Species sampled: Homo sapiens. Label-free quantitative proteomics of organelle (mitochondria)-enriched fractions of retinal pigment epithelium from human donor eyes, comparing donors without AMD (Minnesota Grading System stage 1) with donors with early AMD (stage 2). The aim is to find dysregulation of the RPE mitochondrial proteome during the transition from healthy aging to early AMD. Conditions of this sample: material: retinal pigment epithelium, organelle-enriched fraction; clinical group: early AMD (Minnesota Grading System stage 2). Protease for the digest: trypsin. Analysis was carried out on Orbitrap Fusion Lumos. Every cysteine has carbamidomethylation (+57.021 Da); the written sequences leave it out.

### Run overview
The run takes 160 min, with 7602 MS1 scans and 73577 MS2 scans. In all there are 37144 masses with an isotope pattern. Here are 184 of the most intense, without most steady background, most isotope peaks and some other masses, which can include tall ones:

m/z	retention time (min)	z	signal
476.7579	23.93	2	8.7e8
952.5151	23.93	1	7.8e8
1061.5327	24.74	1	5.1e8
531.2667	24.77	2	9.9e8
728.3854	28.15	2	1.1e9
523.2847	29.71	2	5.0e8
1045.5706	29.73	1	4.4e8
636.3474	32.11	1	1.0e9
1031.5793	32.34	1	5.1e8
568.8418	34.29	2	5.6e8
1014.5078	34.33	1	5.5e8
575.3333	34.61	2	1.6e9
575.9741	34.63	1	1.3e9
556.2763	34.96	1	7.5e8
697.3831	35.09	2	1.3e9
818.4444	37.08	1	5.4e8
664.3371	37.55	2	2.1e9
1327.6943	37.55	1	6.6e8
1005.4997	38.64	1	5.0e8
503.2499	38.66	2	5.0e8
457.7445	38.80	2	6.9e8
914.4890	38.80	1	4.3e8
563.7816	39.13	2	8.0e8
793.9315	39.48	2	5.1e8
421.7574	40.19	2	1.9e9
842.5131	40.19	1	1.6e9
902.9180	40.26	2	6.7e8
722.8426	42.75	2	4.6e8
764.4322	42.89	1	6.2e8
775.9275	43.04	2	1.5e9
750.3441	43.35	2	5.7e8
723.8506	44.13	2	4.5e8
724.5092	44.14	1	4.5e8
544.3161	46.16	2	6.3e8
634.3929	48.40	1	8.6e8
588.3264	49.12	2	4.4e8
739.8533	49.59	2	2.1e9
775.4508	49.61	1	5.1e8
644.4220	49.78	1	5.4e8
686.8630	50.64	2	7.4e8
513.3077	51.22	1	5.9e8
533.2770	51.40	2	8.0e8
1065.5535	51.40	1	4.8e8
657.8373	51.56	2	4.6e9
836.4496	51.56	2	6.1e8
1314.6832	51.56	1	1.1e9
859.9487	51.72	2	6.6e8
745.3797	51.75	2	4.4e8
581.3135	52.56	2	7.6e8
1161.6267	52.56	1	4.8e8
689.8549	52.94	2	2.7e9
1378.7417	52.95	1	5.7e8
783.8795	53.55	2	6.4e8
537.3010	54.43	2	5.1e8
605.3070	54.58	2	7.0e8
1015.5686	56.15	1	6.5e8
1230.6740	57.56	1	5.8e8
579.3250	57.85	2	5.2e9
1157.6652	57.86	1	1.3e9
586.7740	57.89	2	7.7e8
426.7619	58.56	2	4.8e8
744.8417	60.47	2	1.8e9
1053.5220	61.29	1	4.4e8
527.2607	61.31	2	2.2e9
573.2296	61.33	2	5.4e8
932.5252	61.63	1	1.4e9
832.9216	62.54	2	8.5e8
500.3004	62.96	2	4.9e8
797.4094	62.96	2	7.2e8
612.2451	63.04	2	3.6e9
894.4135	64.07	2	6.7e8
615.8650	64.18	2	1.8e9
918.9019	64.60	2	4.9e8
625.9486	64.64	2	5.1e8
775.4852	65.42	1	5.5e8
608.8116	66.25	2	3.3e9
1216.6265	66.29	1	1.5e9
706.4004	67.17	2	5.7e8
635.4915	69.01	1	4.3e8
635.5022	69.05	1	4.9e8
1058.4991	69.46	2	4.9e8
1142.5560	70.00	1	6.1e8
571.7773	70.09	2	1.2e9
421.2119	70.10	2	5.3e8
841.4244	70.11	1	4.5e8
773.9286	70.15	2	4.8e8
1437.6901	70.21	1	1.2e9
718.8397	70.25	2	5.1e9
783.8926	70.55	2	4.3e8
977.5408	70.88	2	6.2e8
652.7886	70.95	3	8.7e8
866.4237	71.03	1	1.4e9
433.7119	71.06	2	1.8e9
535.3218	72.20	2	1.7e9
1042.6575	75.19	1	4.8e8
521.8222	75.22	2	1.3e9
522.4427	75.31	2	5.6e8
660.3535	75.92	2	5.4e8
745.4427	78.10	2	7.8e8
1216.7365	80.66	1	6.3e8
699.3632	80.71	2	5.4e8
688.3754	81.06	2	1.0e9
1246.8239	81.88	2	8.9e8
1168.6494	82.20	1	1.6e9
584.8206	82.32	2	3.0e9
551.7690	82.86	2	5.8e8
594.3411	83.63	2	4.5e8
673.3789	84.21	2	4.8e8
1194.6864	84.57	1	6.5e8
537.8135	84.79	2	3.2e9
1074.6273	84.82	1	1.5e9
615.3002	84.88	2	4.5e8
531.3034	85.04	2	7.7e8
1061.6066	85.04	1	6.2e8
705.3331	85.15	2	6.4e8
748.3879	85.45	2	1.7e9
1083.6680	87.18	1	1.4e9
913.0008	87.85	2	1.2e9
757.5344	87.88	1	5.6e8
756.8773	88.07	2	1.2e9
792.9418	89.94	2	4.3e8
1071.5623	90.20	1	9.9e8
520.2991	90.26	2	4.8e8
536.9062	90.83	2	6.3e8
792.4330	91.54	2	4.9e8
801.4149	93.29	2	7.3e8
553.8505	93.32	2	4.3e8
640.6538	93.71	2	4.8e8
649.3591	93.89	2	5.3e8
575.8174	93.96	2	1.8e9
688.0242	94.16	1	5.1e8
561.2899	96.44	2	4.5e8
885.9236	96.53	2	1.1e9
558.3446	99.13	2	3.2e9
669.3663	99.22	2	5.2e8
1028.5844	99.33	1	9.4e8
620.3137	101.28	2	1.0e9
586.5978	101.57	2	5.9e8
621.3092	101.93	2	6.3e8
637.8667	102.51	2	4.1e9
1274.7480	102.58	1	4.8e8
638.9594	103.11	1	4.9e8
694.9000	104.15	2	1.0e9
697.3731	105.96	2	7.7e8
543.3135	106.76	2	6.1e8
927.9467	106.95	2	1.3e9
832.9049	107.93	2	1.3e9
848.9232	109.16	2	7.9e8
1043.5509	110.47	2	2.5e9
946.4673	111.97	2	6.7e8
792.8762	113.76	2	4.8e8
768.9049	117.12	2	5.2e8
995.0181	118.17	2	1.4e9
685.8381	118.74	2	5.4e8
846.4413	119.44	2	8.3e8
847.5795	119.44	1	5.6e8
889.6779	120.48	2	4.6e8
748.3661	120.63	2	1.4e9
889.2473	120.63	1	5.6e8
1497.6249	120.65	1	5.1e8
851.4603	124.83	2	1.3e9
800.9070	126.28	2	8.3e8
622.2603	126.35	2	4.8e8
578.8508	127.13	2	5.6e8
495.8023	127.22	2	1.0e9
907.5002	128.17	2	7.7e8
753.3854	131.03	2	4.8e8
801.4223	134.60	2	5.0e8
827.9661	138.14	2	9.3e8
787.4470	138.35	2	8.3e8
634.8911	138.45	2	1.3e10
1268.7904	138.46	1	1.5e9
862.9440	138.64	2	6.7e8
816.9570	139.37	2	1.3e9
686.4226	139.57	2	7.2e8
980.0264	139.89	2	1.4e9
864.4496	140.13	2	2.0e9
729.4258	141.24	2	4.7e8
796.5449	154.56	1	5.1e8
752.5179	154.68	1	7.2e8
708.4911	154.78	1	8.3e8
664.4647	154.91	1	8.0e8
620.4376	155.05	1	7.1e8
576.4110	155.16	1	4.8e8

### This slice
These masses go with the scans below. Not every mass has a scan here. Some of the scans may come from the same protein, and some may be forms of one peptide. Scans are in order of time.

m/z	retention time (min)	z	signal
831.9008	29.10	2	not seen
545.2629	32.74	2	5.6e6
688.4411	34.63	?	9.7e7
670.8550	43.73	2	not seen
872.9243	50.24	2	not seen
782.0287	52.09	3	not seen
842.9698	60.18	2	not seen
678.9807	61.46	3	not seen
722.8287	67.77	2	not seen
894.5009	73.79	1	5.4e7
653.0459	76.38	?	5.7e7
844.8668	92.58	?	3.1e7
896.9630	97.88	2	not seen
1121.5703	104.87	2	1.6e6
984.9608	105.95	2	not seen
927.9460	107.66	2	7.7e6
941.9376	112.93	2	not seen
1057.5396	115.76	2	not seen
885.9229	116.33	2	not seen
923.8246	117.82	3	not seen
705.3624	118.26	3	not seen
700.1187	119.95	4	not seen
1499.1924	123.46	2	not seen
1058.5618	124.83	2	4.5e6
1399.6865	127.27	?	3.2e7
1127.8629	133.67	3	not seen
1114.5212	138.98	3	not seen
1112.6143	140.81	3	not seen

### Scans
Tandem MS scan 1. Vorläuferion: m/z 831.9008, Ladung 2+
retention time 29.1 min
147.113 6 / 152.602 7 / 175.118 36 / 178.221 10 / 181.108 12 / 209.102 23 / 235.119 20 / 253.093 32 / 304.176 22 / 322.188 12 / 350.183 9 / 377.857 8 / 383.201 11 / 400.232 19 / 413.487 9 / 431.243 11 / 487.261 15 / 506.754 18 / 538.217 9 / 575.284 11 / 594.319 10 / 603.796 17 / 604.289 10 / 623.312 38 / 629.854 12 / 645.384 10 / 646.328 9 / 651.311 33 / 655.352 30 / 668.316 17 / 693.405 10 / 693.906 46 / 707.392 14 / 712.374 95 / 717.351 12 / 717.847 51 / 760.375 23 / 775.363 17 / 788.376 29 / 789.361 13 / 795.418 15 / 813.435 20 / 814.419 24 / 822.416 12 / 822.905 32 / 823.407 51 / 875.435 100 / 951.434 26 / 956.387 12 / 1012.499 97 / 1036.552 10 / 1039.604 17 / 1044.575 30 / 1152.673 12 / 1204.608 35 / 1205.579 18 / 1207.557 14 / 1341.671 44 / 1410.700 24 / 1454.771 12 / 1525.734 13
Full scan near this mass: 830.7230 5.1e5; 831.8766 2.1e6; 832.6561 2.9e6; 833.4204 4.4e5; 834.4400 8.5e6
Ions assigned: 175.118 y1 +R | 400.232 y3 +PQ | 487.261 y4 +S | 655.352 y6 +PA | 712.374 y7 +G | 875.435 y8 +Y | 1012.499 y9 +H | 506.754 y9++ | 575.284 y10++ +H | 603.796 y11++ +G | 668.316 y12++ +E | 717.847 y13++ +V | 775.363 y14++ +D | 651.311 b6 | 788.376 b7 +H | 951.434 b8 +Y | 383.201 y3-NH3 | 623.312 a6 | 760.375 a7 | 822.905 precursor-H2O++ | 823.407 precursor-H2O++ isotope
Plausible peptides:
#1 IDVEGHHYGPASPQR, probability 0.99
Probably co-isolated: HALHCTILASAGQQR (2+), giving 209.102 b2 | 322.188 b3 | 646.328 y6 | 1204.608 y11 | 1341.671 y12

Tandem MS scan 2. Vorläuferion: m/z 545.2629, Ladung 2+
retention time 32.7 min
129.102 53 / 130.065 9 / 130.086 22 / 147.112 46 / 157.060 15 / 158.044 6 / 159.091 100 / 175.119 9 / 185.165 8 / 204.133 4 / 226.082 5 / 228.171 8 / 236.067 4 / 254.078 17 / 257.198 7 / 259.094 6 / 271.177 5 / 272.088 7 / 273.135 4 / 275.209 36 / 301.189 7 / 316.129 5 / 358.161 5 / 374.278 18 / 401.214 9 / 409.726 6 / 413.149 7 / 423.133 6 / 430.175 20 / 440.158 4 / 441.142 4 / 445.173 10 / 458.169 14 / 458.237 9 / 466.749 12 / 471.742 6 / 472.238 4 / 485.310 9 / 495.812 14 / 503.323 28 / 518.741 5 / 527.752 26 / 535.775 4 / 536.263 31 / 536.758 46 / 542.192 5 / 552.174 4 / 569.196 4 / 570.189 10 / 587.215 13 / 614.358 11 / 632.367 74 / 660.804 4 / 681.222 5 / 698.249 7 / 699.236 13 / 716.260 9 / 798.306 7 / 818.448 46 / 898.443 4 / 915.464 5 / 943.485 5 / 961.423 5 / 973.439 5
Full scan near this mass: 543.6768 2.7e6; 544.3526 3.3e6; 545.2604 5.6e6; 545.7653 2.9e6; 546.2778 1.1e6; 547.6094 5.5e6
Ions assigned: 147.112 y1 +K | 275.209 y2 +K | 374.278 y3 +V | 503.323 y4 +E | 632.367 y5 +E | 818.448 y6 +W | 409.726 y6++ | 466.749 y7++ +N | 158.044 b1 +(fo)-E | 272.088 b2 +N | 458.169 b3 +W | 587.215 b4 +E | 716.260 b5 +E | 129.102 y1-H2O | 130.086 y1-NH3 | 257.198 y2-H2O | 485.310 y4-H2O | 614.358 y5-H2O | 401.214 y6-NH3++ | 915.464 y7-NH3 | 458.237 y7-NH3++ | 254.078 b2-H2O | 440.158 b3-H2O | 441.142 b3-NH3 | 569.196 b4-H2O | 570.189 b4-NH3 | 698.249 b5-H2O | 699.236 b5-NH3 | 798.306 b6-NH3 | 430.175 a3 | 536.263 precursor-H2O++ | 536.758 precursor-NH3++ | 228.171 VK internal | 259.094 EE internal | 316.129 WE internal | 358.161 EEV internal | 445.173 WEE internal | 159.091 Imm-W
Plausible peptides:
#1 (fo)-ENWEEVKK, probability 0.90

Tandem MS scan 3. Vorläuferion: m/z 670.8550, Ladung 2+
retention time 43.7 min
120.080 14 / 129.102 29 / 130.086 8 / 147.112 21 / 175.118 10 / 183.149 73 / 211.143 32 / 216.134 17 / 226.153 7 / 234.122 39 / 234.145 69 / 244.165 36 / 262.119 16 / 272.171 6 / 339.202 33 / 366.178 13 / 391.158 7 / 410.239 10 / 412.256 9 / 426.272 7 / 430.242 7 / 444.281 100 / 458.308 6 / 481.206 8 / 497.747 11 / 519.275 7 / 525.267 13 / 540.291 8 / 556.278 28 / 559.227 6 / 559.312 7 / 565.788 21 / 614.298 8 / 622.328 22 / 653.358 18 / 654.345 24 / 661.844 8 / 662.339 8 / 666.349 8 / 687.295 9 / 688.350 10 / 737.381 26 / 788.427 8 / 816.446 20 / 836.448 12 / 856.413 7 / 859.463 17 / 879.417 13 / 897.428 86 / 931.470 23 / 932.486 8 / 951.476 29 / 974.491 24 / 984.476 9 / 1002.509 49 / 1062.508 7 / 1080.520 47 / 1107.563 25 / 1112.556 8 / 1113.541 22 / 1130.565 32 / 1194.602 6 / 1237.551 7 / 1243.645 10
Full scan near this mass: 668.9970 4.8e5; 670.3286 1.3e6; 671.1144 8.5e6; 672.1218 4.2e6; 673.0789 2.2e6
Ions assigned: 147.112 y1 +K | 234.145 y2 +S | 444.281 y4 +PI | 559.312 y5 +D | 688.350 y6 +E | 816.446 y7 +K | 931.470 y8 +D | 1002.509 y9 +A | 1130.565 y10 +Q | 565.788 y10++ | 1243.645 y11 +L | 622.328 y11++ | 211.143 b2 +PL | 339.202 b3 +Q | 410.239 b4 +A | 525.267 b5 +D | 653.358 b6 +K | 897.428 b8 +ED | 497.747 b9++ +P | 1107.563 b10 +I | 1194.602 b11 +S | 129.102 y1-H2O | 130.086 y1-NH3 | 216.134 y2-H2O | 426.272 y4-H2O | 1112.556 y10-H2O | 1113.541 y10-NH3 | 879.417 b8-H2O | 183.149 a2 | 661.844 precursor-H2O++ | 662.339 precursor-NH3++
Plausible peptides:
#1 PLQADKEDPISK, probability 0.99

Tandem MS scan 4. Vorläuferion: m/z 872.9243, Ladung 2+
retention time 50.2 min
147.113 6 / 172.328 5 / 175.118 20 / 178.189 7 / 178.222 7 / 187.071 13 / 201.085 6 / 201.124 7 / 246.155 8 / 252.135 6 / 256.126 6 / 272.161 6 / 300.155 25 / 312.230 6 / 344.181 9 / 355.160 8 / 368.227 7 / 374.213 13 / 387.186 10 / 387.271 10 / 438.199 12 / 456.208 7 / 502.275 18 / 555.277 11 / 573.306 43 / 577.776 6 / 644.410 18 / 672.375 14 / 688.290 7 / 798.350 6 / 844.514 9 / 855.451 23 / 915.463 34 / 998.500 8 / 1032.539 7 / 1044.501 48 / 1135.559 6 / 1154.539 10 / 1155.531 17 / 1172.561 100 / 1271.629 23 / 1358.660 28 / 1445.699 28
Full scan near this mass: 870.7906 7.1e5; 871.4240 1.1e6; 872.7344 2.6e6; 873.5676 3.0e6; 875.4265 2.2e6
Ions assigned: 175.118 y1 +R | 246.155 y2 +A | 374.213 y3 +Q | 502.275 y4 +Q | 573.306 y5 +A | 672.375 y6 +V | 915.463 y8 +S(fo)Q | 1044.501 y9 +E | 1271.629 y11 +VQ | 1358.660 y12 +S | 1445.699 y13 +S | 187.071 b2 +DA | 300.155 b3 +L | 387.186 b4 +S | 577.776 y10-H2O++ | 456.208 b5-H2O | 555.277 b6-H2O | 1154.539 b11-H2O | 272.161 a3 | 201.124 LS internal
Plausible peptides:
#1 DALSSVQES(fo)QVAQQAR, probability 0.90

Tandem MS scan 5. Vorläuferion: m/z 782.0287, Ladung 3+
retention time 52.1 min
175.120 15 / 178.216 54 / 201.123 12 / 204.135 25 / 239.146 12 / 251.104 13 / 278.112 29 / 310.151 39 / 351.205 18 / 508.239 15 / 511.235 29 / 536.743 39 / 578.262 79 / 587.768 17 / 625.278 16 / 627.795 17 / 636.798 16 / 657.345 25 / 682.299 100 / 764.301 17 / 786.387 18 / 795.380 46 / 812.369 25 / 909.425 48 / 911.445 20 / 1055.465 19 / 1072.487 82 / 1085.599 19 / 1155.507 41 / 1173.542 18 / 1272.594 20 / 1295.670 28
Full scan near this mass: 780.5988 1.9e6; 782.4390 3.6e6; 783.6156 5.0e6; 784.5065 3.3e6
Ions assigned: 204.135 y2 +GK | 351.205 y3 +F | 511.235 y4 +C | 625.278 y5 +N | 682.299 y6 +G | 795.380 y7 +I | 909.425 y8 +N | 310.151 b3 +TAH | 657.345 b6 +PHI | 786.387 b7 +E | 508.239 b9++ +ND | 1072.487 b10 +G | 536.743 b10++ | 1173.542 b11 +T | 1272.594 b12 +V | 636.798 b12++ | 1055.465 b10-NH3 | 1155.507 b11-H2O | 578.262 b11-H2O++ | 627.795 b12-H2O++ | 201.123 TV internal | 278.112 YN internal
Plausible peptides:
#1 TAHPHIENDGTVYNIGNCFGK, probability 0.99

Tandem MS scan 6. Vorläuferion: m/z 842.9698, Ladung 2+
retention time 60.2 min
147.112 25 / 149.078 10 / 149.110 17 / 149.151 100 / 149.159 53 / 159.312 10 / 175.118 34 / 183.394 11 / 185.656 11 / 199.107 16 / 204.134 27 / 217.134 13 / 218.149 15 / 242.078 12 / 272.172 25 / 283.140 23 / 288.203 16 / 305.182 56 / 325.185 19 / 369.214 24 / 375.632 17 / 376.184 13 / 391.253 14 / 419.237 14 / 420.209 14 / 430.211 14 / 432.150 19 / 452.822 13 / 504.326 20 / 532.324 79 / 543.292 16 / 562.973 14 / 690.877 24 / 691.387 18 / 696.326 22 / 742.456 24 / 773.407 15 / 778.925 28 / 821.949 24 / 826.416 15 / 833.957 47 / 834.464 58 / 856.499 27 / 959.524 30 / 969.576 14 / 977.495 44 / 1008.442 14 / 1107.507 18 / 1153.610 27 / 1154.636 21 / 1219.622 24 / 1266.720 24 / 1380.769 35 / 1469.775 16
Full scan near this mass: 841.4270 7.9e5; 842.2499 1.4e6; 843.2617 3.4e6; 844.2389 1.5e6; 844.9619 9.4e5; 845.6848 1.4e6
Ions assigned: 147.112 y1 +K | 204.134 y2 +G | 305.182 y3 +T | 420.209 y4 +D | 1153.610 y11 | 1266.720 y12 +L | 419.237 b3 +RYV | 532.324 b4 +L | 742.456 b6 +PL | 856.499 b7 +N | 969.576 b8 +I | 1380.769 b12 | 690.877 b12++ | 391.253 a3 | 504.326 a4 | 833.957 precursor-H2O++ | 834.464 precursor-NH3++ | 325.185 PLN internal
Plausible peptides:
#1 RYVLPLNID(-h2o)KADTGK, probability 0.80
#2 RYVLPLNIDKAD(-h2o)TGK, probability 0.10
The fragments leave the site open.

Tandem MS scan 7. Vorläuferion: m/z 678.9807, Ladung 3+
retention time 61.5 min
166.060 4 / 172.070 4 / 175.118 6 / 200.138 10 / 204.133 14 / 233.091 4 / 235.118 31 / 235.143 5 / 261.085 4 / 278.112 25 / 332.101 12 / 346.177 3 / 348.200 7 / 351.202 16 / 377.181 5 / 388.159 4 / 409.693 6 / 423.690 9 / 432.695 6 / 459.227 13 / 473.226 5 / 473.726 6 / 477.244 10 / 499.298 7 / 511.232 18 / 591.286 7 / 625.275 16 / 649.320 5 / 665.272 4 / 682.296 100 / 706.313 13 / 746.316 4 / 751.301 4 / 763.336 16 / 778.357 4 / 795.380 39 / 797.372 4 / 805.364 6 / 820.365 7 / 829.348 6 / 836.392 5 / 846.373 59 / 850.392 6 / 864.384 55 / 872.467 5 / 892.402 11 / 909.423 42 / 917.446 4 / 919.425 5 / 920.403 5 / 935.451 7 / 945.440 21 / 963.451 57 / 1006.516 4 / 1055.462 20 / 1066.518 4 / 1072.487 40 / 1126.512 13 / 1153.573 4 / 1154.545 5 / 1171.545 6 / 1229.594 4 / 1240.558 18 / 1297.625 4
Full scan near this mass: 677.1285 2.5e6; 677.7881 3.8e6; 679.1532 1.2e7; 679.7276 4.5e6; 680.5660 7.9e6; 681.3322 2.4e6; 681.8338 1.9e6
Relative to scan 5, this peptide measures about 309.14 Da lighter. Shared peaks include that scan's y2, y3, y4, y5, y6, y7 and y8. Moved by the same mass: scan 5's b6 to 348.200 (b3 here), b7 to 477.244 (b4 here), b10 to 763.336 (b7 here), b11 to 864.384 (b8 here), b12 to 963.451 (b9 here).
Ions assigned: 204.133 y2 +GK | 351.202 y3 +F | 511.232 y4 +C | 625.275 y5 +N | 682.296 y6 +G | 795.380 y7 +I | 909.423 y8 +N | 1072.487 y9 +Y | 1171.545 y10 +V | 235.118 b2 +PH | 348.200 b3 +I | 477.244 b4 +E | 591.286 b5 +N | 706.313 b6 +D | 763.336 b7 +G | 864.384 b8 +T | 432.695 b8++ | 963.451 b9 +V | 1126.512 b10 +Y | 1240.558 b11 +N | 665.272 y6-NH3 | 778.357 y7-NH3 | 892.402 y8-NH3 | 1055.462 y9-NH3 | 746.316 b7-NH3 | 846.373 b8-H2O | 423.690 b8-H2O++ | 945.440 b9-H2O | 473.226 b9-H2O++ | 836.392 a8 | 935.451 a9 | 172.070 GN internal | 278.112 YN internal | 332.101 GNC internal | 377.181 VYN internal
Plausible peptides:
#1 PHIENDGTVYNIGNCFGK, probability 0.98

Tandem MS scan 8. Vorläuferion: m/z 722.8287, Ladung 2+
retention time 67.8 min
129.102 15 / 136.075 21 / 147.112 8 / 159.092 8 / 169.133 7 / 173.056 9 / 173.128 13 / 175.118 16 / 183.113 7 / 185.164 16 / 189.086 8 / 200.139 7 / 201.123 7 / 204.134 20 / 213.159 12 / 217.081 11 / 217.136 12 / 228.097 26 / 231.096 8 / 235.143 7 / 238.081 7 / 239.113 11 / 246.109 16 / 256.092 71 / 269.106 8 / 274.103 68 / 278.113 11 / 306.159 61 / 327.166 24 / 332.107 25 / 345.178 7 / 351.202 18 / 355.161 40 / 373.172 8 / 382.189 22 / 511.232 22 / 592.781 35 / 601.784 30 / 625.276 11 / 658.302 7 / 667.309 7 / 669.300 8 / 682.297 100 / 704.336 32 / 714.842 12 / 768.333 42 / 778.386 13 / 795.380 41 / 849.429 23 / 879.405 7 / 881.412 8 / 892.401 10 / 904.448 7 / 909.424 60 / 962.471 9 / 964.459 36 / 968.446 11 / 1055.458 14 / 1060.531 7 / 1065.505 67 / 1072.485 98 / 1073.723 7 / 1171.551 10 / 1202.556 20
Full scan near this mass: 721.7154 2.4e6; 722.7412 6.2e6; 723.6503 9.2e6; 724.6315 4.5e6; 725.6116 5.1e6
Compared with scan 7, the neutral mass is about 590.28 Da lighter. The peaks in common include that scan's y3, y4, y5, y6, y7, y8, y9 and y10. Moved by the same mass: scan 7's b7 to 173.056 (b2 here), b8 to 274.103 (b3 here), b9 to 373.172 (b4 here).
Ions assigned: 147.112 y1 +K | 204.134 y2 +G | 351.202 y3 +F | 511.232 y4 +C | 625.276 y5 +N | 682.297 y6 +G | 795.380 y7 +I | 909.424 y8 +N | 1072.485 y9 +Y | 1171.551 y10 +V | 173.056 b2 +DG | 274.103 b3 +T | 373.172 b4 +V | 129.102 y1-H2O | 892.401 y8-NH3 | 1055.458 y9-NH3 | 256.092 b3-H2O | 355.161 b4-H2O | 246.109 a3 | 345.178 a4 | 173.128 TV-CO internal | 183.113 TV-H2O internal | 201.123 TV internal | 278.113 YN internal | 136.075 Imm-Y
Plausible peptides:
#1 DGTVYNIGNCFGK, probability 0.99

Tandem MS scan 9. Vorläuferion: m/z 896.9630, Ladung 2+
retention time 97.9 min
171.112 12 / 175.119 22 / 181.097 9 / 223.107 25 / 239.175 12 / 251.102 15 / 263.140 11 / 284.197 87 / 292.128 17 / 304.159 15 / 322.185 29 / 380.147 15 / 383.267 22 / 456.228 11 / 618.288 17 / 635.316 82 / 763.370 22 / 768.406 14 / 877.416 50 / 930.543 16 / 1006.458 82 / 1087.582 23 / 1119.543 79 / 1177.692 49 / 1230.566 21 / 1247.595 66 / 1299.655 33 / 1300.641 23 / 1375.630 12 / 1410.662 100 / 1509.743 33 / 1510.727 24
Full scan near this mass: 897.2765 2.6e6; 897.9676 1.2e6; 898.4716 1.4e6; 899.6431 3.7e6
Ions assigned: 175.119 y1 +R | 322.185 y2 +F | 635.316 y5 +PSE | 763.370 y6 +Q | 877.416 y7 +N | 1006.458 y8 +E | 1119.543 y9 +L | 1247.595 y10 +Q | 1410.662 y11 +Y | 1509.743 y12 +V | 171.112 b2 +GL | 284.197 b3 +I | 383.267 b4 +V | 618.288 y5-NH3 | 1230.566 y10-NH3 | 263.140 VY internal | 292.128 YQ internal
Plausible peptides:
#1 GLIVYQLENQPSEFR, probability 0.99

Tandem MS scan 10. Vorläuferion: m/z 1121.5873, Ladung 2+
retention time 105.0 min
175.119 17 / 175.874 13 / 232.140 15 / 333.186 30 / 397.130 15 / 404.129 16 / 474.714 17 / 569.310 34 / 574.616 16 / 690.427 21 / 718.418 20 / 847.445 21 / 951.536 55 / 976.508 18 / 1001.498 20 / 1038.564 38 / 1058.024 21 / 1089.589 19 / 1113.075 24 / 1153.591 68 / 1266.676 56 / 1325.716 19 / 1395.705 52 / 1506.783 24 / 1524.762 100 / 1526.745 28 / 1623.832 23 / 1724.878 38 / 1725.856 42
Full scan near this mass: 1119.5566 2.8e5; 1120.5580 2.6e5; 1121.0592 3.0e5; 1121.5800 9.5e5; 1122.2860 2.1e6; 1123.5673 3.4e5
Ions assigned: 175.119 y1 +R | 232.140 y2 +G | 333.186 y3 +T | 569.310 y5 +HV | 951.536 y9 | 1038.564 y10 +S | 1153.591 y11 +S(fo) | 1266.676 y12 +L | 1395.705 y13 +E | 1524.762 y14 +E | 1623.832 y15 +V | 1724.878 y16 +T | 718.418 b6 | 847.445 b7 +E | 976.508 b8 +E | 1089.589 b9 +L | 1113.075 precursor-NH3++
Plausible peptides:
#1 KLFETVEELS(fo)SPLTAHVTGR, probability 0.85

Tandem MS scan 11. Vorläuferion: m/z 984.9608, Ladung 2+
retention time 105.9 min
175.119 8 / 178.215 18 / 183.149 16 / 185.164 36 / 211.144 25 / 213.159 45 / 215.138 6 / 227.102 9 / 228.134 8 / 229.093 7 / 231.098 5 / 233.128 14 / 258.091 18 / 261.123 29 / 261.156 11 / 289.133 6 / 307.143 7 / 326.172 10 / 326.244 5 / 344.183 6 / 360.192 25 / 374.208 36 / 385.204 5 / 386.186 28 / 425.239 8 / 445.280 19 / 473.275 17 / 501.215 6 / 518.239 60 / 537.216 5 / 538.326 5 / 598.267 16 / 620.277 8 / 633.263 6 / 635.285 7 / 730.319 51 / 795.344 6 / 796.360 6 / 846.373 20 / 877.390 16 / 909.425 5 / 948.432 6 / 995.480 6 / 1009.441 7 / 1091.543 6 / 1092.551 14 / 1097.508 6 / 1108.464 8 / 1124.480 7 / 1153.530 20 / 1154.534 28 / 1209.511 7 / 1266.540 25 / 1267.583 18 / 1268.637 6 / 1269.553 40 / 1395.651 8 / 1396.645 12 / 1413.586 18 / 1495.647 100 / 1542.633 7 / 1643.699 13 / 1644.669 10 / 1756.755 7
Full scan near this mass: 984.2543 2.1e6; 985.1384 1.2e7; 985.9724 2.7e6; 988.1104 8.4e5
Ions assigned: 261.156 y2 +KN | 518.239 y4 +PC | 633.263 y5 +D | 730.319 y6 +P | 877.390 y7 +F | 948.432 y8 +A | 1108.464 y9 +C | 1209.511 y10 +T | 1266.540 y11 +G | 1413.586 y12 +F | 1542.633 y13 +E | 1643.699 y14 +T | 1756.755 y15 +I | 213.159 b2 +IV | 326.244 b3 +I | 1092.551 b10 | 501.215 y4-NH3 | 538.326 b5-H2O | 185.164 a2 | 326.172 ITE-H2O internal | 344.183 ITE internal | 386.186 PCK internal | 598.267 PDPCK internal
Plausible peptides:
#1 IVITEFGTCAFPDPCKN, probability 0.99

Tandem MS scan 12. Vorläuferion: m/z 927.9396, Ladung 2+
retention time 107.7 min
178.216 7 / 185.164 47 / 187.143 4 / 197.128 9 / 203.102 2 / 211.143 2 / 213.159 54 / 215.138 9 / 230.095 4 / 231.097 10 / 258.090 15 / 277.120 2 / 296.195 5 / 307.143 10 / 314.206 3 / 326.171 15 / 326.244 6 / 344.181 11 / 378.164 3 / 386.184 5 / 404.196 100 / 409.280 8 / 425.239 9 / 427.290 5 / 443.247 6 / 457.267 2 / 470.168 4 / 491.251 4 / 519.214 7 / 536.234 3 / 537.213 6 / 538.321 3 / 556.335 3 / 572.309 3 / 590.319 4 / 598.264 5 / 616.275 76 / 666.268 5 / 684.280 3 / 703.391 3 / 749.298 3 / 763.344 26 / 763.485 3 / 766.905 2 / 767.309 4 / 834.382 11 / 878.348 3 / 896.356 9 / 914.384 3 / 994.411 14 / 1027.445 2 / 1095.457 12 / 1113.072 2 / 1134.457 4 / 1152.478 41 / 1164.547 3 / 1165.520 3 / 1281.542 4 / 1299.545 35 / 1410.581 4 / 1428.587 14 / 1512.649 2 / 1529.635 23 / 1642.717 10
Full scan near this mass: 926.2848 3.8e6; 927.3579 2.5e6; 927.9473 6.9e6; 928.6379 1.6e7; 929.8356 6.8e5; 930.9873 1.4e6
Compared with scan 11, the neutral mass is about 114.04 Da lighter. The peaks in common include scan 11's b2 and b3. Shifted by that mass: that scan's y4 to 404.196 (y3 here), y6 to 616.275 (y5 here), y7 to 763.344 (y6 here), y8 to 834.382 (y7 here), y9 to 994.411 (y8 here).
Ions assigned: 307.143 y2 +CK | 404.196 y3 +P | 616.275 y5 +PD | 763.344 y6 +F | 834.382 y7 +A | 994.411 y8 +C | 1095.457 y9 +T | 1152.478 y10 +G | 1299.545 y11 +F | 1428.587 y12 +E | 1529.635 y13 +T | 1642.717 y14 +I | 213.159 b2 +IV | 326.244 b3 +I | 427.290 b4 +T | 556.335 b5 +E | 386.184 y3-H2O | 598.264 y5-H2O | 1281.542 y11-H2O | 1410.581 y12-H2O | 409.280 b4-H2O | 538.321 b5-H2O | 185.164 a2 | 187.143 IT-CO internal | 197.128 IT-H2O internal | 203.102 TE-CO internal | 215.138 IT internal | 230.095 PC-CO internal | 231.097 TE internal | 258.090 PC internal | 277.120 EF internal | 296.195 VIT-H2O internal | 314.206 VIT internal | 326.171 ITE-H2O internal | 344.181 ITE internal | 378.164 TEF internal | 443.247 VITE internal | 470.168 PDPC internal | 491.251 ITEF internal
Plausible peptides:
#1 IVITEFGTCAFPDPCK, probability 0.99

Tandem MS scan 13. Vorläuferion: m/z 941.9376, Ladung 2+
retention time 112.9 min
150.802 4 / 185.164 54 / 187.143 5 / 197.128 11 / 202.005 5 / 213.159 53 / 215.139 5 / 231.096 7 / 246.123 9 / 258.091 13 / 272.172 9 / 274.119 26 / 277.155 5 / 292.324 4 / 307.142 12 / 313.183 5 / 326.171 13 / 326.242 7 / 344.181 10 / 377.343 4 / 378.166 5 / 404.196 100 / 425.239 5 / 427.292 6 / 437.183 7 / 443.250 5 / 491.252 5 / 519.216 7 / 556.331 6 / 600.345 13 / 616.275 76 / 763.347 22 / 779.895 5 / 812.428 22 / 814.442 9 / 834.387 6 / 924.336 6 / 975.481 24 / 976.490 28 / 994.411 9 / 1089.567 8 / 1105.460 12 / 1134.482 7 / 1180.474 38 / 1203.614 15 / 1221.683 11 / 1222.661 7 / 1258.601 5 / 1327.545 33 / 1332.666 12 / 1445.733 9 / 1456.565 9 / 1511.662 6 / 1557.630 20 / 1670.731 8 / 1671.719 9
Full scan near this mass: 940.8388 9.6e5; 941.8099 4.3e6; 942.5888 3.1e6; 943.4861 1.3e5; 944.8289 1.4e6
Against scan 12, the neutral mass is about 28.00 Da heavier. Recurring here: scan 12's b4, b5, y2, y3, y5, y6, y7 and y8. Shifted by that mass: that scan's y10 to 1180.474, y11 to 1327.545, y12 to 1456.565, y13 to 1557.630, y14 to 1670.731.
Ions assigned: 307.142 y2 +CK | 404.196 y3 +P | 519.216 y4 +D | 616.275 y5 +P | 763.347 y6 +F | 834.387 y7 +A | 994.411 y8 +C | 1180.474 y10 +GT(fo) | 1327.545 y11 +F | 1456.565 y12 +E | 1557.630 y13 +T | 1670.731 y14 +I | 213.159 b2 +IV | 326.242 b3 +I | 427.292 b4 +T | 556.331 b5 +E | 185.164 a2 | 187.143 IT-CO internal | 197.128 IT-H2O internal | 215.139 IT internal | 231.096 TE internal | 258.091 PC internal | 326.171 ITE-H2O internal | 344.181 ITE internal | 378.166 TEF internal | 443.250 VITE internal | 491.252 ITEF internal
Plausible peptides:
#1 IVITEFGT(fo)CAFPDPCK, probability 0.90

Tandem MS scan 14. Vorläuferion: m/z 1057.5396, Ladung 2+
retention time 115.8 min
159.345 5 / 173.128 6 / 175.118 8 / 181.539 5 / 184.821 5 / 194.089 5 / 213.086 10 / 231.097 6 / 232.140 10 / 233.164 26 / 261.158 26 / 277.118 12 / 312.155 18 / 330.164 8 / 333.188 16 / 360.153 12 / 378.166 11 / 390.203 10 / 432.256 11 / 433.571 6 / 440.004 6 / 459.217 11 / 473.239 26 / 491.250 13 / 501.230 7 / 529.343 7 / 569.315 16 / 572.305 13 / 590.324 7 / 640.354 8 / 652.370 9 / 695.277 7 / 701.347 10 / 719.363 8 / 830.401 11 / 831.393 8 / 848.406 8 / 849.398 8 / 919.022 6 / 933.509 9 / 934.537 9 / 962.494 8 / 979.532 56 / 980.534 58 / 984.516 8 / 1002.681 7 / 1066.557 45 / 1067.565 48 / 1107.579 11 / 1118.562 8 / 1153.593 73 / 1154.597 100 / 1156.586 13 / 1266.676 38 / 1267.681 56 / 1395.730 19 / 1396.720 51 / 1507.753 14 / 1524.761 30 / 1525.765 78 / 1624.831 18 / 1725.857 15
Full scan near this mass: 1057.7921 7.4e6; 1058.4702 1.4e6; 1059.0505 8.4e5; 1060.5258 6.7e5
Against scan 10, this peptide measures about 128.10 Da lighter. Shared peaks include scan 10's y1, y2, y3, y5, y11, y12, y13 and y14. Moved by the same mass: that scan's b6 to 590.324 (b5 here), b7 to 719.363 (b6 here), b8 to 848.406 (b7 here).
Ions assigned: 175.118 y1 +R | 232.140 y2 +G | 333.188 y3 +T | 432.256 y4 +V | 569.315 y5 +H | 640.354 y6 +A | 979.532 y9 +PLT(fo) | 1066.557 y10 +S | 1153.593 y11 +S | 1266.676 y12 +L | 1395.730 y13 +E | 1524.761 y14 +E | 261.158 b2 +LF | 390.203 b3 +E | 491.250 b4 +T | 590.324 b5 +V | 719.363 b6 +E | 848.406 b7 +E | 962.494 y9-NH3 | 1507.753 y14-NH3 | 473.239 b4-H2O | 572.305 b5-H2O | 701.347 b6-H2O | 830.401 b7-H2O | 233.164 a2 | 213.086 ET-H2O internal | 231.097 ET internal | 277.118 FE internal | 312.155 ETV-H2O internal | 330.164 ETV internal | 360.153 FET-H2O internal | 378.166 FET internal | 980.534 y9 isotope | 1067.565 y10 isotope | 1154.597 y11 isotope | 1267.681 y12 isotope
Plausible peptides:
#1 LFETVEELSSPLT(fo)AHVTGR, probability 0.85

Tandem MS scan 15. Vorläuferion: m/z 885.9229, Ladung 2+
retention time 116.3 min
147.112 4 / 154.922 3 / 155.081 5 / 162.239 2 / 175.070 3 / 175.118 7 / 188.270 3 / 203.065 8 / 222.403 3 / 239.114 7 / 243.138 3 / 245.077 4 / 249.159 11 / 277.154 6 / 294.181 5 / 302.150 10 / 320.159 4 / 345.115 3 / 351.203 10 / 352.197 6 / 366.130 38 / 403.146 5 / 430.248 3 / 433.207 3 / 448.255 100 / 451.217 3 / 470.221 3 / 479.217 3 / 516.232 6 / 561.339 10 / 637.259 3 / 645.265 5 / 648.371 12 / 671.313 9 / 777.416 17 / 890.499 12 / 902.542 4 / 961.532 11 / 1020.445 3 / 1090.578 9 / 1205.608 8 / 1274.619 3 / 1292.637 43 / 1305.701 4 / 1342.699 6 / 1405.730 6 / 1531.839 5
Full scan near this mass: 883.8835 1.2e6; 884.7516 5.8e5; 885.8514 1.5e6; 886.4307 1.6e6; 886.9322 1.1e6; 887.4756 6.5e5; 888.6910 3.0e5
Ions assigned: 147.112 y1 +K | 294.181 y2 +F | 351.203 y3 +G | 448.255 y4 +P | 561.339 y5 +L | 648.371 y6 +S | 777.416 y7 +E | 890.499 y8 +L | 961.532 y9 +A | 1090.578 y10 +E | 1205.608 y11 +D | 1292.637 y12 +S | 1405.730 y13 +I | 203.065 b2 +SD | 366.130 b3 +Y | 479.217 b4 +I | 277.154 y2-NH3 | 430.248 y4-H2O | 1274.619 y12-H2O | 175.070 a2 | 451.217 a4 | 155.081 PG internal | 245.077 DE internal | 302.150 PGF internal | 403.146 SDEA internal
Plausible peptides:
#1 SDYISDEALESLPGFK, probability 0.99

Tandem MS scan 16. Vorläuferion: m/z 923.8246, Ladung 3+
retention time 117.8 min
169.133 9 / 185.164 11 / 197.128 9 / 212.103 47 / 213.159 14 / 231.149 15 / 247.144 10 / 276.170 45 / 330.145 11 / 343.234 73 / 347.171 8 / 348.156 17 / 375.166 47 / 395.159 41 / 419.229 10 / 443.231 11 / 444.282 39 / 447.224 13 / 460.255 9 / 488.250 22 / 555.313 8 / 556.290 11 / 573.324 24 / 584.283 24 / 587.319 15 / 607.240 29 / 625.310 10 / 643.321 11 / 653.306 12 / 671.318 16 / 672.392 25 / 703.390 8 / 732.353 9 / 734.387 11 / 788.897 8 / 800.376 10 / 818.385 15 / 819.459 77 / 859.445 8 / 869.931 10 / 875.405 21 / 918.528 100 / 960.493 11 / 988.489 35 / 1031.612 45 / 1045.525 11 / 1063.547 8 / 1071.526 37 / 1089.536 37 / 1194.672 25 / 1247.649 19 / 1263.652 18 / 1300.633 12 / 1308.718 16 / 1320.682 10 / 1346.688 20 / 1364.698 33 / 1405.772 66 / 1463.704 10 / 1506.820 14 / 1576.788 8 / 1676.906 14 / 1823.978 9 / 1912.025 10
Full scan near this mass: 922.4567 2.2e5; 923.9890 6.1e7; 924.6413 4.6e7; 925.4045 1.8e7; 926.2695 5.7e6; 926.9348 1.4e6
Ions assigned: 343.234 y3 +PVK | 444.282 y4 +T | 573.324 y5 +E | 672.392 y6 +V | 819.459 y7 +F | 918.528 y8 +V | 1031.612 y9 +I | 1194.672 y10 +Y | 1308.718 y11 +N | 1405.772 y12 +P | 703.390 y12++ | 1506.820 y13 +T | 1823.978 y16 +FGL | 1247.649 y22++ | 276.170 b2 +FK | 460.255 b4 +PS | 859.445 b7 +YVH | 1263.652 b11 | 1364.698 b12 +T | 869.931 b15++ +PNY | 555.313 y5-H2O | 443.231 b4-NH3 | 1346.688 b12-H2O | 169.133 PV-CO internal | 185.164 IV-CO internal | 197.128 PV internal | 212.103 PN internal | 213.159 IV internal | 247.144 VF internal | 330.145 PSY-H2O internal | 348.156 PSY internal | 375.166 PNY internal | 419.229 FGLT internal | 447.224 PSYV internal | 488.250 PNYI internal | 584.283 PSYVH internal | 587.319 PNYIV internal | 671.318 PSYVHS internal | 734.387 PNYIVF internal
Plausible peptides:
#1 FKPSYVHSFGLTPNYIVFVETPVK, probability 0.99

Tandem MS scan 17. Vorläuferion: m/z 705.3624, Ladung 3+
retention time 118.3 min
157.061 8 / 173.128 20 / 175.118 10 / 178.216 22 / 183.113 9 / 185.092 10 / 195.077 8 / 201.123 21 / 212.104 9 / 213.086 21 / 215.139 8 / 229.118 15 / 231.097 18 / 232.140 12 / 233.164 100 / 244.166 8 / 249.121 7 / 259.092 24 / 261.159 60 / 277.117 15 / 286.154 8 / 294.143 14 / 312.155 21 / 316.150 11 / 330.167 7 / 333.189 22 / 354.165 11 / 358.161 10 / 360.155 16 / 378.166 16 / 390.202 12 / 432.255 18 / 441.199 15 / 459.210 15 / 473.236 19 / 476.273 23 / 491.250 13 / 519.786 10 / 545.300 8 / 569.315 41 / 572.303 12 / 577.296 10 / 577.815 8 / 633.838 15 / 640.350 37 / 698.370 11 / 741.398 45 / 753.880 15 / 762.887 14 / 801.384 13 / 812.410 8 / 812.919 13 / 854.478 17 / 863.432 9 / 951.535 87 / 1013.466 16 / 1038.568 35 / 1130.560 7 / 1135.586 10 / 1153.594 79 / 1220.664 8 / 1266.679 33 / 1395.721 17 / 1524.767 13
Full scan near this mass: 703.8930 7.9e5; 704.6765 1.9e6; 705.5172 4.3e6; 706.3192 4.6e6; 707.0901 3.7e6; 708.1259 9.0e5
The same neutral mass as scan 14, in a different charge state, but 3 min later. A modification may sit on another residue here, which would move the fragments between the two sites. Shared peaks include that scan's y3, y4, y5, y6, y11, y12, y13 and y14.
Ions assigned: 175.118 y1 +R | 232.140 y2 +G | 333.189 y3 +T | 432.255 y4 +V | 569.315 y5 +H | 640.350 y6 +A | 741.398 y7 +T | 854.478 y8 +L | 951.535 y9 +P | 476.273 y9++ | 1038.568 y10 +S | 519.786 y10++ | 1153.594 y11 +S(fo) | 577.296 y11++ | 1266.679 y12 +L | 633.838 y12++ | 1395.721 y13 +E | 698.370 y13++ | 1524.767 y14 +E | 762.887 y14++ | 812.410 y15++ +V | 261.159 b2 +LF | 390.202 b3 +E | 491.250 b4 +T | 1135.586 y11-H2O | 753.880 y14-H2O++ | 473.236 b4-H2O | 572.303 b5-H2O | 233.164 a2 | 173.128 TV-CO internal | 183.113 TV-H2O internal | 185.092 SP internal | 201.123 TV internal | 213.086 ET-H2O internal | 215.139 LT internal | 229.118 VE internal | 231.097 ET internal | 249.121 FE-CO internal | 259.092 EE internal | 277.117 FE internal | 312.155 ETV-H2O internal | 316.150 LS(fo)S internal | 330.167 ETV internal | 358.161 VEE internal | 360.155 FET-H2O internal | 378.166 FET internal | 459.210 ETVE internal | 812.919 y15++ isotope
Plausible peptides:
#1 LFETVEELS(fo)SPLTAHVTGR, probability 0.90

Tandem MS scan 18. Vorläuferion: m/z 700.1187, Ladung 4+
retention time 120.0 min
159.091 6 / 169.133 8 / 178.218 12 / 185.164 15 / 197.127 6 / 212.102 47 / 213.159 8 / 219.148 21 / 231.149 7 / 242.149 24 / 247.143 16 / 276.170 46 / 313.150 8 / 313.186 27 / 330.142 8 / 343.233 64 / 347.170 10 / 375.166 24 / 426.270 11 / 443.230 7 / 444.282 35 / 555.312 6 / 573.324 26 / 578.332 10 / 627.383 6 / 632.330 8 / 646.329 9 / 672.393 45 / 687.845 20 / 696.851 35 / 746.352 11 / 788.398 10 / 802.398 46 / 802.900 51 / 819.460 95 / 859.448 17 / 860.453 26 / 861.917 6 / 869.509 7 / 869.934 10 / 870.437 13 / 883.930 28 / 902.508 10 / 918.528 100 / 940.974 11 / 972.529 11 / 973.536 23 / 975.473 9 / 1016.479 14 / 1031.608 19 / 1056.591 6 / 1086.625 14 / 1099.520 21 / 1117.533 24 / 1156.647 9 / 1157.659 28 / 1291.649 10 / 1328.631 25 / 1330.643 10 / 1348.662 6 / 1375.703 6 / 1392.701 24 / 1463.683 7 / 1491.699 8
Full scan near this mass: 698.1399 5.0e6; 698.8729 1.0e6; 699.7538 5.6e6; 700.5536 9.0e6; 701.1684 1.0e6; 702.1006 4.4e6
Compared with scan 16, the neutral mass is about 27.99 Da heavier. The peaks in common include that scan's b7, y3, y4, y5, y6, y7, y8 and y9. Shifted by that mass, divided by the ion's charge: that scan's b11 to 1291.649, b12 to 1392.701, b15++ to 883.930.
Ions assigned: 343.233 y3 +PVK | 444.282 y4 +T | 573.324 y5 +E | 672.393 y6 +V | 819.460 y7 +F | 918.528 y8 +V | 1031.608 y9 +I | 276.170 b2 +FK | 859.448 b7 | 1291.649 b11 | 646.329 b11++ | 1392.701 b12 +T | 696.851 b12++ | 802.398 b14++ +PN | 883.930 b15++ +Y | 426.270 y4-H2O | 555.312 y5-H2O | 443.230 b4-NH3 | 687.845 b12-H2O++ | 169.133 PV-CO internal | 185.164 IV-CO internal | 197.127 PV internal | 212.102 PN internal | 213.159 IV internal | 219.148 VF-CO internal | 247.143 VF internal | 313.150 TPN internal | 313.186 KPS internal | 375.166 PNY internal | 802.900 b14++ isotope
Plausible peptides:
#1 FKPSYVHS(fo)FGLTPNYIVFVETPVK, probability 0.75
#2 FKPSYVHSFGLT(fo)PNYIVFVETPVK, probability 0.05
The fragments leave the site open.

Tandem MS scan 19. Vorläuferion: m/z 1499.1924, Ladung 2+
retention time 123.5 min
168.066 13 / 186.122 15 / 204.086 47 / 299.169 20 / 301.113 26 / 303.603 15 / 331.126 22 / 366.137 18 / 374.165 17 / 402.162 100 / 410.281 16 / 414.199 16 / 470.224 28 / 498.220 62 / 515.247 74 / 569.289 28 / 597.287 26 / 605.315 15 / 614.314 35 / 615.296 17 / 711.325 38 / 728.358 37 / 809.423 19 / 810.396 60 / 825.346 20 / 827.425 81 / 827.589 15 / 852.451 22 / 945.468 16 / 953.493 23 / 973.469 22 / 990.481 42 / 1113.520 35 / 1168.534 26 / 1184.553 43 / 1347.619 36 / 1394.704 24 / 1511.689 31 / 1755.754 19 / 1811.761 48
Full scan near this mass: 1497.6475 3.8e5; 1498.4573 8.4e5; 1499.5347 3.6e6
Ions assigned: 852.451 y7 | 953.493 y8 +T | 1113.520 y9 +C | 1184.553 y10 +A | 1347.619 y11 +Y | 1811.761 y15 | 331.126 b3 +TDN | 402.162 b4 +A | 515.247 b5 +L | 614.314 b6 +V | 728.358 b7 +N | 827.425 b8 +V | 990.481 b9 +Y | 498.220 b5-NH3 | 597.287 b6-NH3 | 711.325 b7-NH3 | 809.423 b8-H2O | 810.396 b8-NH3 | 973.469 b9-NH3 | 374.165 a4 | 299.169 NAL internal | 301.113 DNA internal | 414.199 DNAL internal
Plausible peptides:
#1 TDNALVNVYPVGEDYYACTETNFITK, probability 0.99

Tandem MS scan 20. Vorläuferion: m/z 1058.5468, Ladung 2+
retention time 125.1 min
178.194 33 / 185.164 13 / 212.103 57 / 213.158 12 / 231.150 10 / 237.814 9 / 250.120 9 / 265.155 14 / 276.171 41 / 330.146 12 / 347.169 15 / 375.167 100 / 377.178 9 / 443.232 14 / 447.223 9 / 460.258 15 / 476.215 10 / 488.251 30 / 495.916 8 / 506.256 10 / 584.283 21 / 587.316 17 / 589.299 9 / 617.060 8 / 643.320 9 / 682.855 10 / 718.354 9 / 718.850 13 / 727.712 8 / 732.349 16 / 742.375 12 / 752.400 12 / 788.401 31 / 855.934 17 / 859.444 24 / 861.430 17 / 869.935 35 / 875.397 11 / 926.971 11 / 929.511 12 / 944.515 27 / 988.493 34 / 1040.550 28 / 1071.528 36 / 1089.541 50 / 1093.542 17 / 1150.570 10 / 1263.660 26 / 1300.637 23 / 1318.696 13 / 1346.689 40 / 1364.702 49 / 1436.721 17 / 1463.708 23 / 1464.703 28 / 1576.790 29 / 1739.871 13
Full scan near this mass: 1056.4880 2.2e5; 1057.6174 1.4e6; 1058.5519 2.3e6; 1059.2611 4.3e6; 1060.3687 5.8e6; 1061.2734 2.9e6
Relative to scan 16, the neutral mass is about 653.37 Da lighter. Recurring here: that scan's b2, b4, b7, b11, b12 and b15++. Moved by the same mass: scan 16's y8 to 265.155 (y2 here), y12 to 752.400 (y6 here).
Ions assigned: 265.155 y2 +VF | 752.400 y6 | 276.171 b2 +FK | 460.258 b4 +PS | 859.444 b7 +YVH | 1093.542 b9 +SF | 1150.570 b10 +G | 1263.660 b11 +L | 1364.702 b12 +T | 682.855 b12++ | 788.401 b14++ +PN | 869.935 b15++ +Y | 443.232 b4-NH3 | 1346.689 b12-H2O | 861.430 b15-NH3++ | 375.167 PNY internal | 447.223 PSYV internal | 476.215 TPNY internal | 488.251 PNYI internal | 584.283 PSYVH internal | 587.316 PNYIV internal
Plausible peptides:
#1 FKPSYVHSFGLTPNYIVF, probability 0.99

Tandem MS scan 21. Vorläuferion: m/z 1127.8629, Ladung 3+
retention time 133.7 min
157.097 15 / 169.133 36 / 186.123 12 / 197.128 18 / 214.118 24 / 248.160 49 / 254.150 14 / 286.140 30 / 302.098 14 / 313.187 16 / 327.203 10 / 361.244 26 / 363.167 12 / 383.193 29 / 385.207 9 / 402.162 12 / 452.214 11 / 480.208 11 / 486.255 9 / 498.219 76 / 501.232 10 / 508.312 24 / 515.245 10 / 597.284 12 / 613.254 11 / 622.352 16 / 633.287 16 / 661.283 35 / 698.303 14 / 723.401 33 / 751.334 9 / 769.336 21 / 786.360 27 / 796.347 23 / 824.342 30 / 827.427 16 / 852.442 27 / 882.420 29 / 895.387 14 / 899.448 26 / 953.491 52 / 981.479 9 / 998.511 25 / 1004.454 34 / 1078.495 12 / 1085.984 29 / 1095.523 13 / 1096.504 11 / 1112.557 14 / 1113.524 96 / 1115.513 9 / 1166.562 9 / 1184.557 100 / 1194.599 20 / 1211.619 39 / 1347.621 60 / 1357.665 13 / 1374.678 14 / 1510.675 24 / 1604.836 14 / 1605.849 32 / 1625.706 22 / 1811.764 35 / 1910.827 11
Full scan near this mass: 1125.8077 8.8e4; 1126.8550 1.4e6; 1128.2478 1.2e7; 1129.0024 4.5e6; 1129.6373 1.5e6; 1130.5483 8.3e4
Compared with scan 19, this peptide measures about 384.20 Da heavier. Recurring here: that scan's y7, y8, y9, y10, y11 and y15. Shifted by that mass: scan 19's b4 to 786.360 (b8 here), b5 to 899.448 (b9 here), b6 to 998.511 (b10 here), b7 to 1112.557 (b11 here), b8 to 1211.619 (b12 here).
Ions assigned: 248.160 y2 +TK | 361.244 y3 +I | 508.312 y4 +F | 622.352 y5 +N | 723.401 y6 +T | 852.442 y7 +E | 953.491 y8 +T | 1113.524 y9 +C | 1184.557 y10 +A | 1347.621 y11 +Y | 1510.675 y12 +Y | 1625.706 y13 +D | 1811.764 y15 +GE | 1910.827 y16 +V | 1004.454 y17++ +P | 1085.984 y18++ +Y | 157.097 b2 +GV | 286.140 b3 +E | 385.207 b4 +V | 486.255 b5 +T | 786.360 b8 +DNA | 899.448 b9 +L | 998.511 b10 +V | 1112.557 b11 +N | 1211.619 b12 +V | 1374.678 b13 +Y | 1096.504 y9-NH3 | 1166.562 y10-H2O | 698.303 b7-NH3 | 769.336 b8-NH3 | 882.420 b9-NH3 | 981.479 b10-NH3 | 1095.523 b11-NH3 | 1194.599 b12-NH3 | 1357.665 b13-NH3 | 169.133 PV-CO internal | 186.123 VN-CO internal | 197.128 PV internal | 214.118 VN internal | 254.150 PVG internal | 302.098 GED internal | 313.187 VNV internal | 327.203 LVN internal | 363.167 TNF internal | 383.193 PVGE internal | 402.162 TDNA internal | 498.219 PVGED internal | 661.283 PVGEDY internal
Plausible peptides:
#1 GVEVTDNALVNVYPVGEDYYACTETNFITK, probability 0.99

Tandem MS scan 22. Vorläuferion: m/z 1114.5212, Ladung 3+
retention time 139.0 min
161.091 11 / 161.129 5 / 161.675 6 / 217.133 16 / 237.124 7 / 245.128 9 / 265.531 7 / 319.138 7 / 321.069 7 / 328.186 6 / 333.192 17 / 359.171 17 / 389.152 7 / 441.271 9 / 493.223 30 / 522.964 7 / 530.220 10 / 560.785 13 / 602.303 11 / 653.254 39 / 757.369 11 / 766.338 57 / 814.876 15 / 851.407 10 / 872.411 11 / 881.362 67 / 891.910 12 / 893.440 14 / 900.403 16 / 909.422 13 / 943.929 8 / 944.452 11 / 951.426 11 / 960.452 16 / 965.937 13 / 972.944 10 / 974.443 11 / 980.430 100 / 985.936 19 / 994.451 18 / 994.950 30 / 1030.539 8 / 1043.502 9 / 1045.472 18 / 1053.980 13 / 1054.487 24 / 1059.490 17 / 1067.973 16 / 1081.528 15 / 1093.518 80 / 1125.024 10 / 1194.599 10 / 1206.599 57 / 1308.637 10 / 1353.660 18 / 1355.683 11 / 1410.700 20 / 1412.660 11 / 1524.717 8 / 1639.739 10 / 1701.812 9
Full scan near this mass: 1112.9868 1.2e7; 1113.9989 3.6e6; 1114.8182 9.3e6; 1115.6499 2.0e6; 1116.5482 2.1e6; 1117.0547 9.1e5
Ions assigned: 333.192 y2 +WK | 493.223 y3 +C | 653.254 y4 +C | 766.338 y5 +L | 881.362 y6 +D | 980.430 y7 +V | 1093.518 y8 +I | 1206.599 y9 +L | 1353.660 y10 +F | 1410.700 y11 +G | 1524.717 y12 +N | 1639.739 y13 +D | 944.452 b8 | 1081.528 b9 +H | 1194.599 b10 +I | 1308.637 b11 +N | 1701.812 b14 +TYE | 851.407 b14++ | 965.937 b16++ +DN | 994.451 b17++ +G | 1067.973 b18++ +F | 530.220 b5-NH3 | 900.403 b15-NH3++ | 985.936 b17-NH3++ | 1059.490 b18-NH3++ | 161.091 a2 | 217.133 PF-CO internal | 245.128 PF internal | 319.138 NGF internal | 321.069 CC internal | 328.186 IVD internal | 359.171 PFN internal | 389.152 DLC internal | 441.271 LIVD internal | 994.950 b17++ isotope
Plausible peptides:
#1 TSPFNLFHHINTYEDNGFLIVDLCCWK selected as M+1, probability 0.99

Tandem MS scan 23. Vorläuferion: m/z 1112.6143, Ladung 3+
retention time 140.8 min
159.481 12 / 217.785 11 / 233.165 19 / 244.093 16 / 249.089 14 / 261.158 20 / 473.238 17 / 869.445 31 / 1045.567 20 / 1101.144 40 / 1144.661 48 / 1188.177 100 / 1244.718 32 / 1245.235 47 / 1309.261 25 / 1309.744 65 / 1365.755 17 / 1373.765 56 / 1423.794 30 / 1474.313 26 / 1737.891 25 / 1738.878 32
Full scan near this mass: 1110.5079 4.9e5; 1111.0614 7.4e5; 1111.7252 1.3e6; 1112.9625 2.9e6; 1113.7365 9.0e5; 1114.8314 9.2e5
Compared with scan 17, the neutral mass is about 1221.76 Da heavier. Recurring here: scan 17's b2. Shifted by that mass, divided by the ion's charge: scan 17's y11++ to 1188.177 (y22++ here), y12++ to 1244.718 (y23++ here), y14++ to 1373.765 (y25++ here).
Ions assigned: 1101.144 y20++ | 1144.661 y21++ +S | 1188.177 y22++ +S | 1244.718 y23++ +L | 1373.765 y25++ +EE | 261.158 b2 +LF | 473.238 b4-H2O | 233.165 a2
Plausible peptides:
#1 LFETVEELSSPLTAHVTGRIPLWLTGSLLR, probability 0.60

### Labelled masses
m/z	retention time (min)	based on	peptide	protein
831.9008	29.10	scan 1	IDVEGHHYGPASPQR	ENPP6
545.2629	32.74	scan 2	(fo)-ENWEEVKK	RPE65
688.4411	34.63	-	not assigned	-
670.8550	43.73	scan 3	PLQADKEDPISK	RPE65
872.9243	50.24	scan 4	DALSSVQES(fo)QVAQQAR	APOC3
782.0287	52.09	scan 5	TAHPHIENDGTVYNIGNCFGK	RPE65
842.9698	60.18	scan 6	RYVLPLNID(-h2o)KADTGK (site uncertain)	RPE65
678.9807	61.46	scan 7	PHIENDGTVYNIGNCFGK	RPE65
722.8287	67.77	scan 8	DGTVYNIGNCFGK	RPE65
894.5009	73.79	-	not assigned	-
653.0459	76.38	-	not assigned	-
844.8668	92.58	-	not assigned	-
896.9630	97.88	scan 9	GLIVYQLENQPSEFR	RAE1
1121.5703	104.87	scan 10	KLFETVEELS(fo)SPLTAHVTGR	RPE65
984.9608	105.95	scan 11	IVITEFGTCAFPDPCKN	RPE65
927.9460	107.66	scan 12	IVITEFGTCAFPDPCK	RPE65
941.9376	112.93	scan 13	IVITEFGT(fo)CAFPDPCK	RPE65
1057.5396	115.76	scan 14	LFETVEELSSPLT(fo)AHVTGR	RPE65
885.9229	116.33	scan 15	SDYISDEALESLPGFK	ENPP6
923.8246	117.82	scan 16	FKPSYVHSFGLTPNYIVFVETPVK	RPE65
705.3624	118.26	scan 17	LFETVEELS(fo)SPLTAHVTGR	RPE65
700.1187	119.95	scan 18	FKPSYVHS(fo)FGLTPNYIVFVETPVK (uncertain)	RPE65, if the peptide is right
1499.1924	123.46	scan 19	TDNALVNVYPVGEDYYACTETNFITK	RPE65
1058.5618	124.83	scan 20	FKPSYVHSFGLTPNYIVF	RPE65
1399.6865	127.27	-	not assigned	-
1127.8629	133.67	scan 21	GVEVTDNALVNVYPVGEDYYACTETNFITK	RPE65
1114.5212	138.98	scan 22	TSPFNLFHHINTYEDNGFLIVDLCCWK selected as M+1	RPE65
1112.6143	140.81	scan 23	LFETVEELSSPLTAHVTGRIPLWLTGSLLR (uncertain)	RPE65, if the peptide is right

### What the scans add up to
- Scans 1 and 15: 2 peptides of Glycerophosphocholine cholinephosphodiesterase ENPP6 (ENPP6, Q6UWR7). These scans cover residues 36-51 and 192-206 of its 440 residues.
- Scans 2, 3, 5, 6, 7, 8, 10, 11, 12, 13, 14, 16, 17, 19, 20, 21 and 22: 15 peptides of Retinoid isomerohydrolase (RPE65, Q16518). These scans cover residues 14-33, 98-114, 125-154, 178-198, 211-222, 235-258, 306-332, 348-355 and 367-381 of its 533 residues. Scans 18 and 23 may belong here too.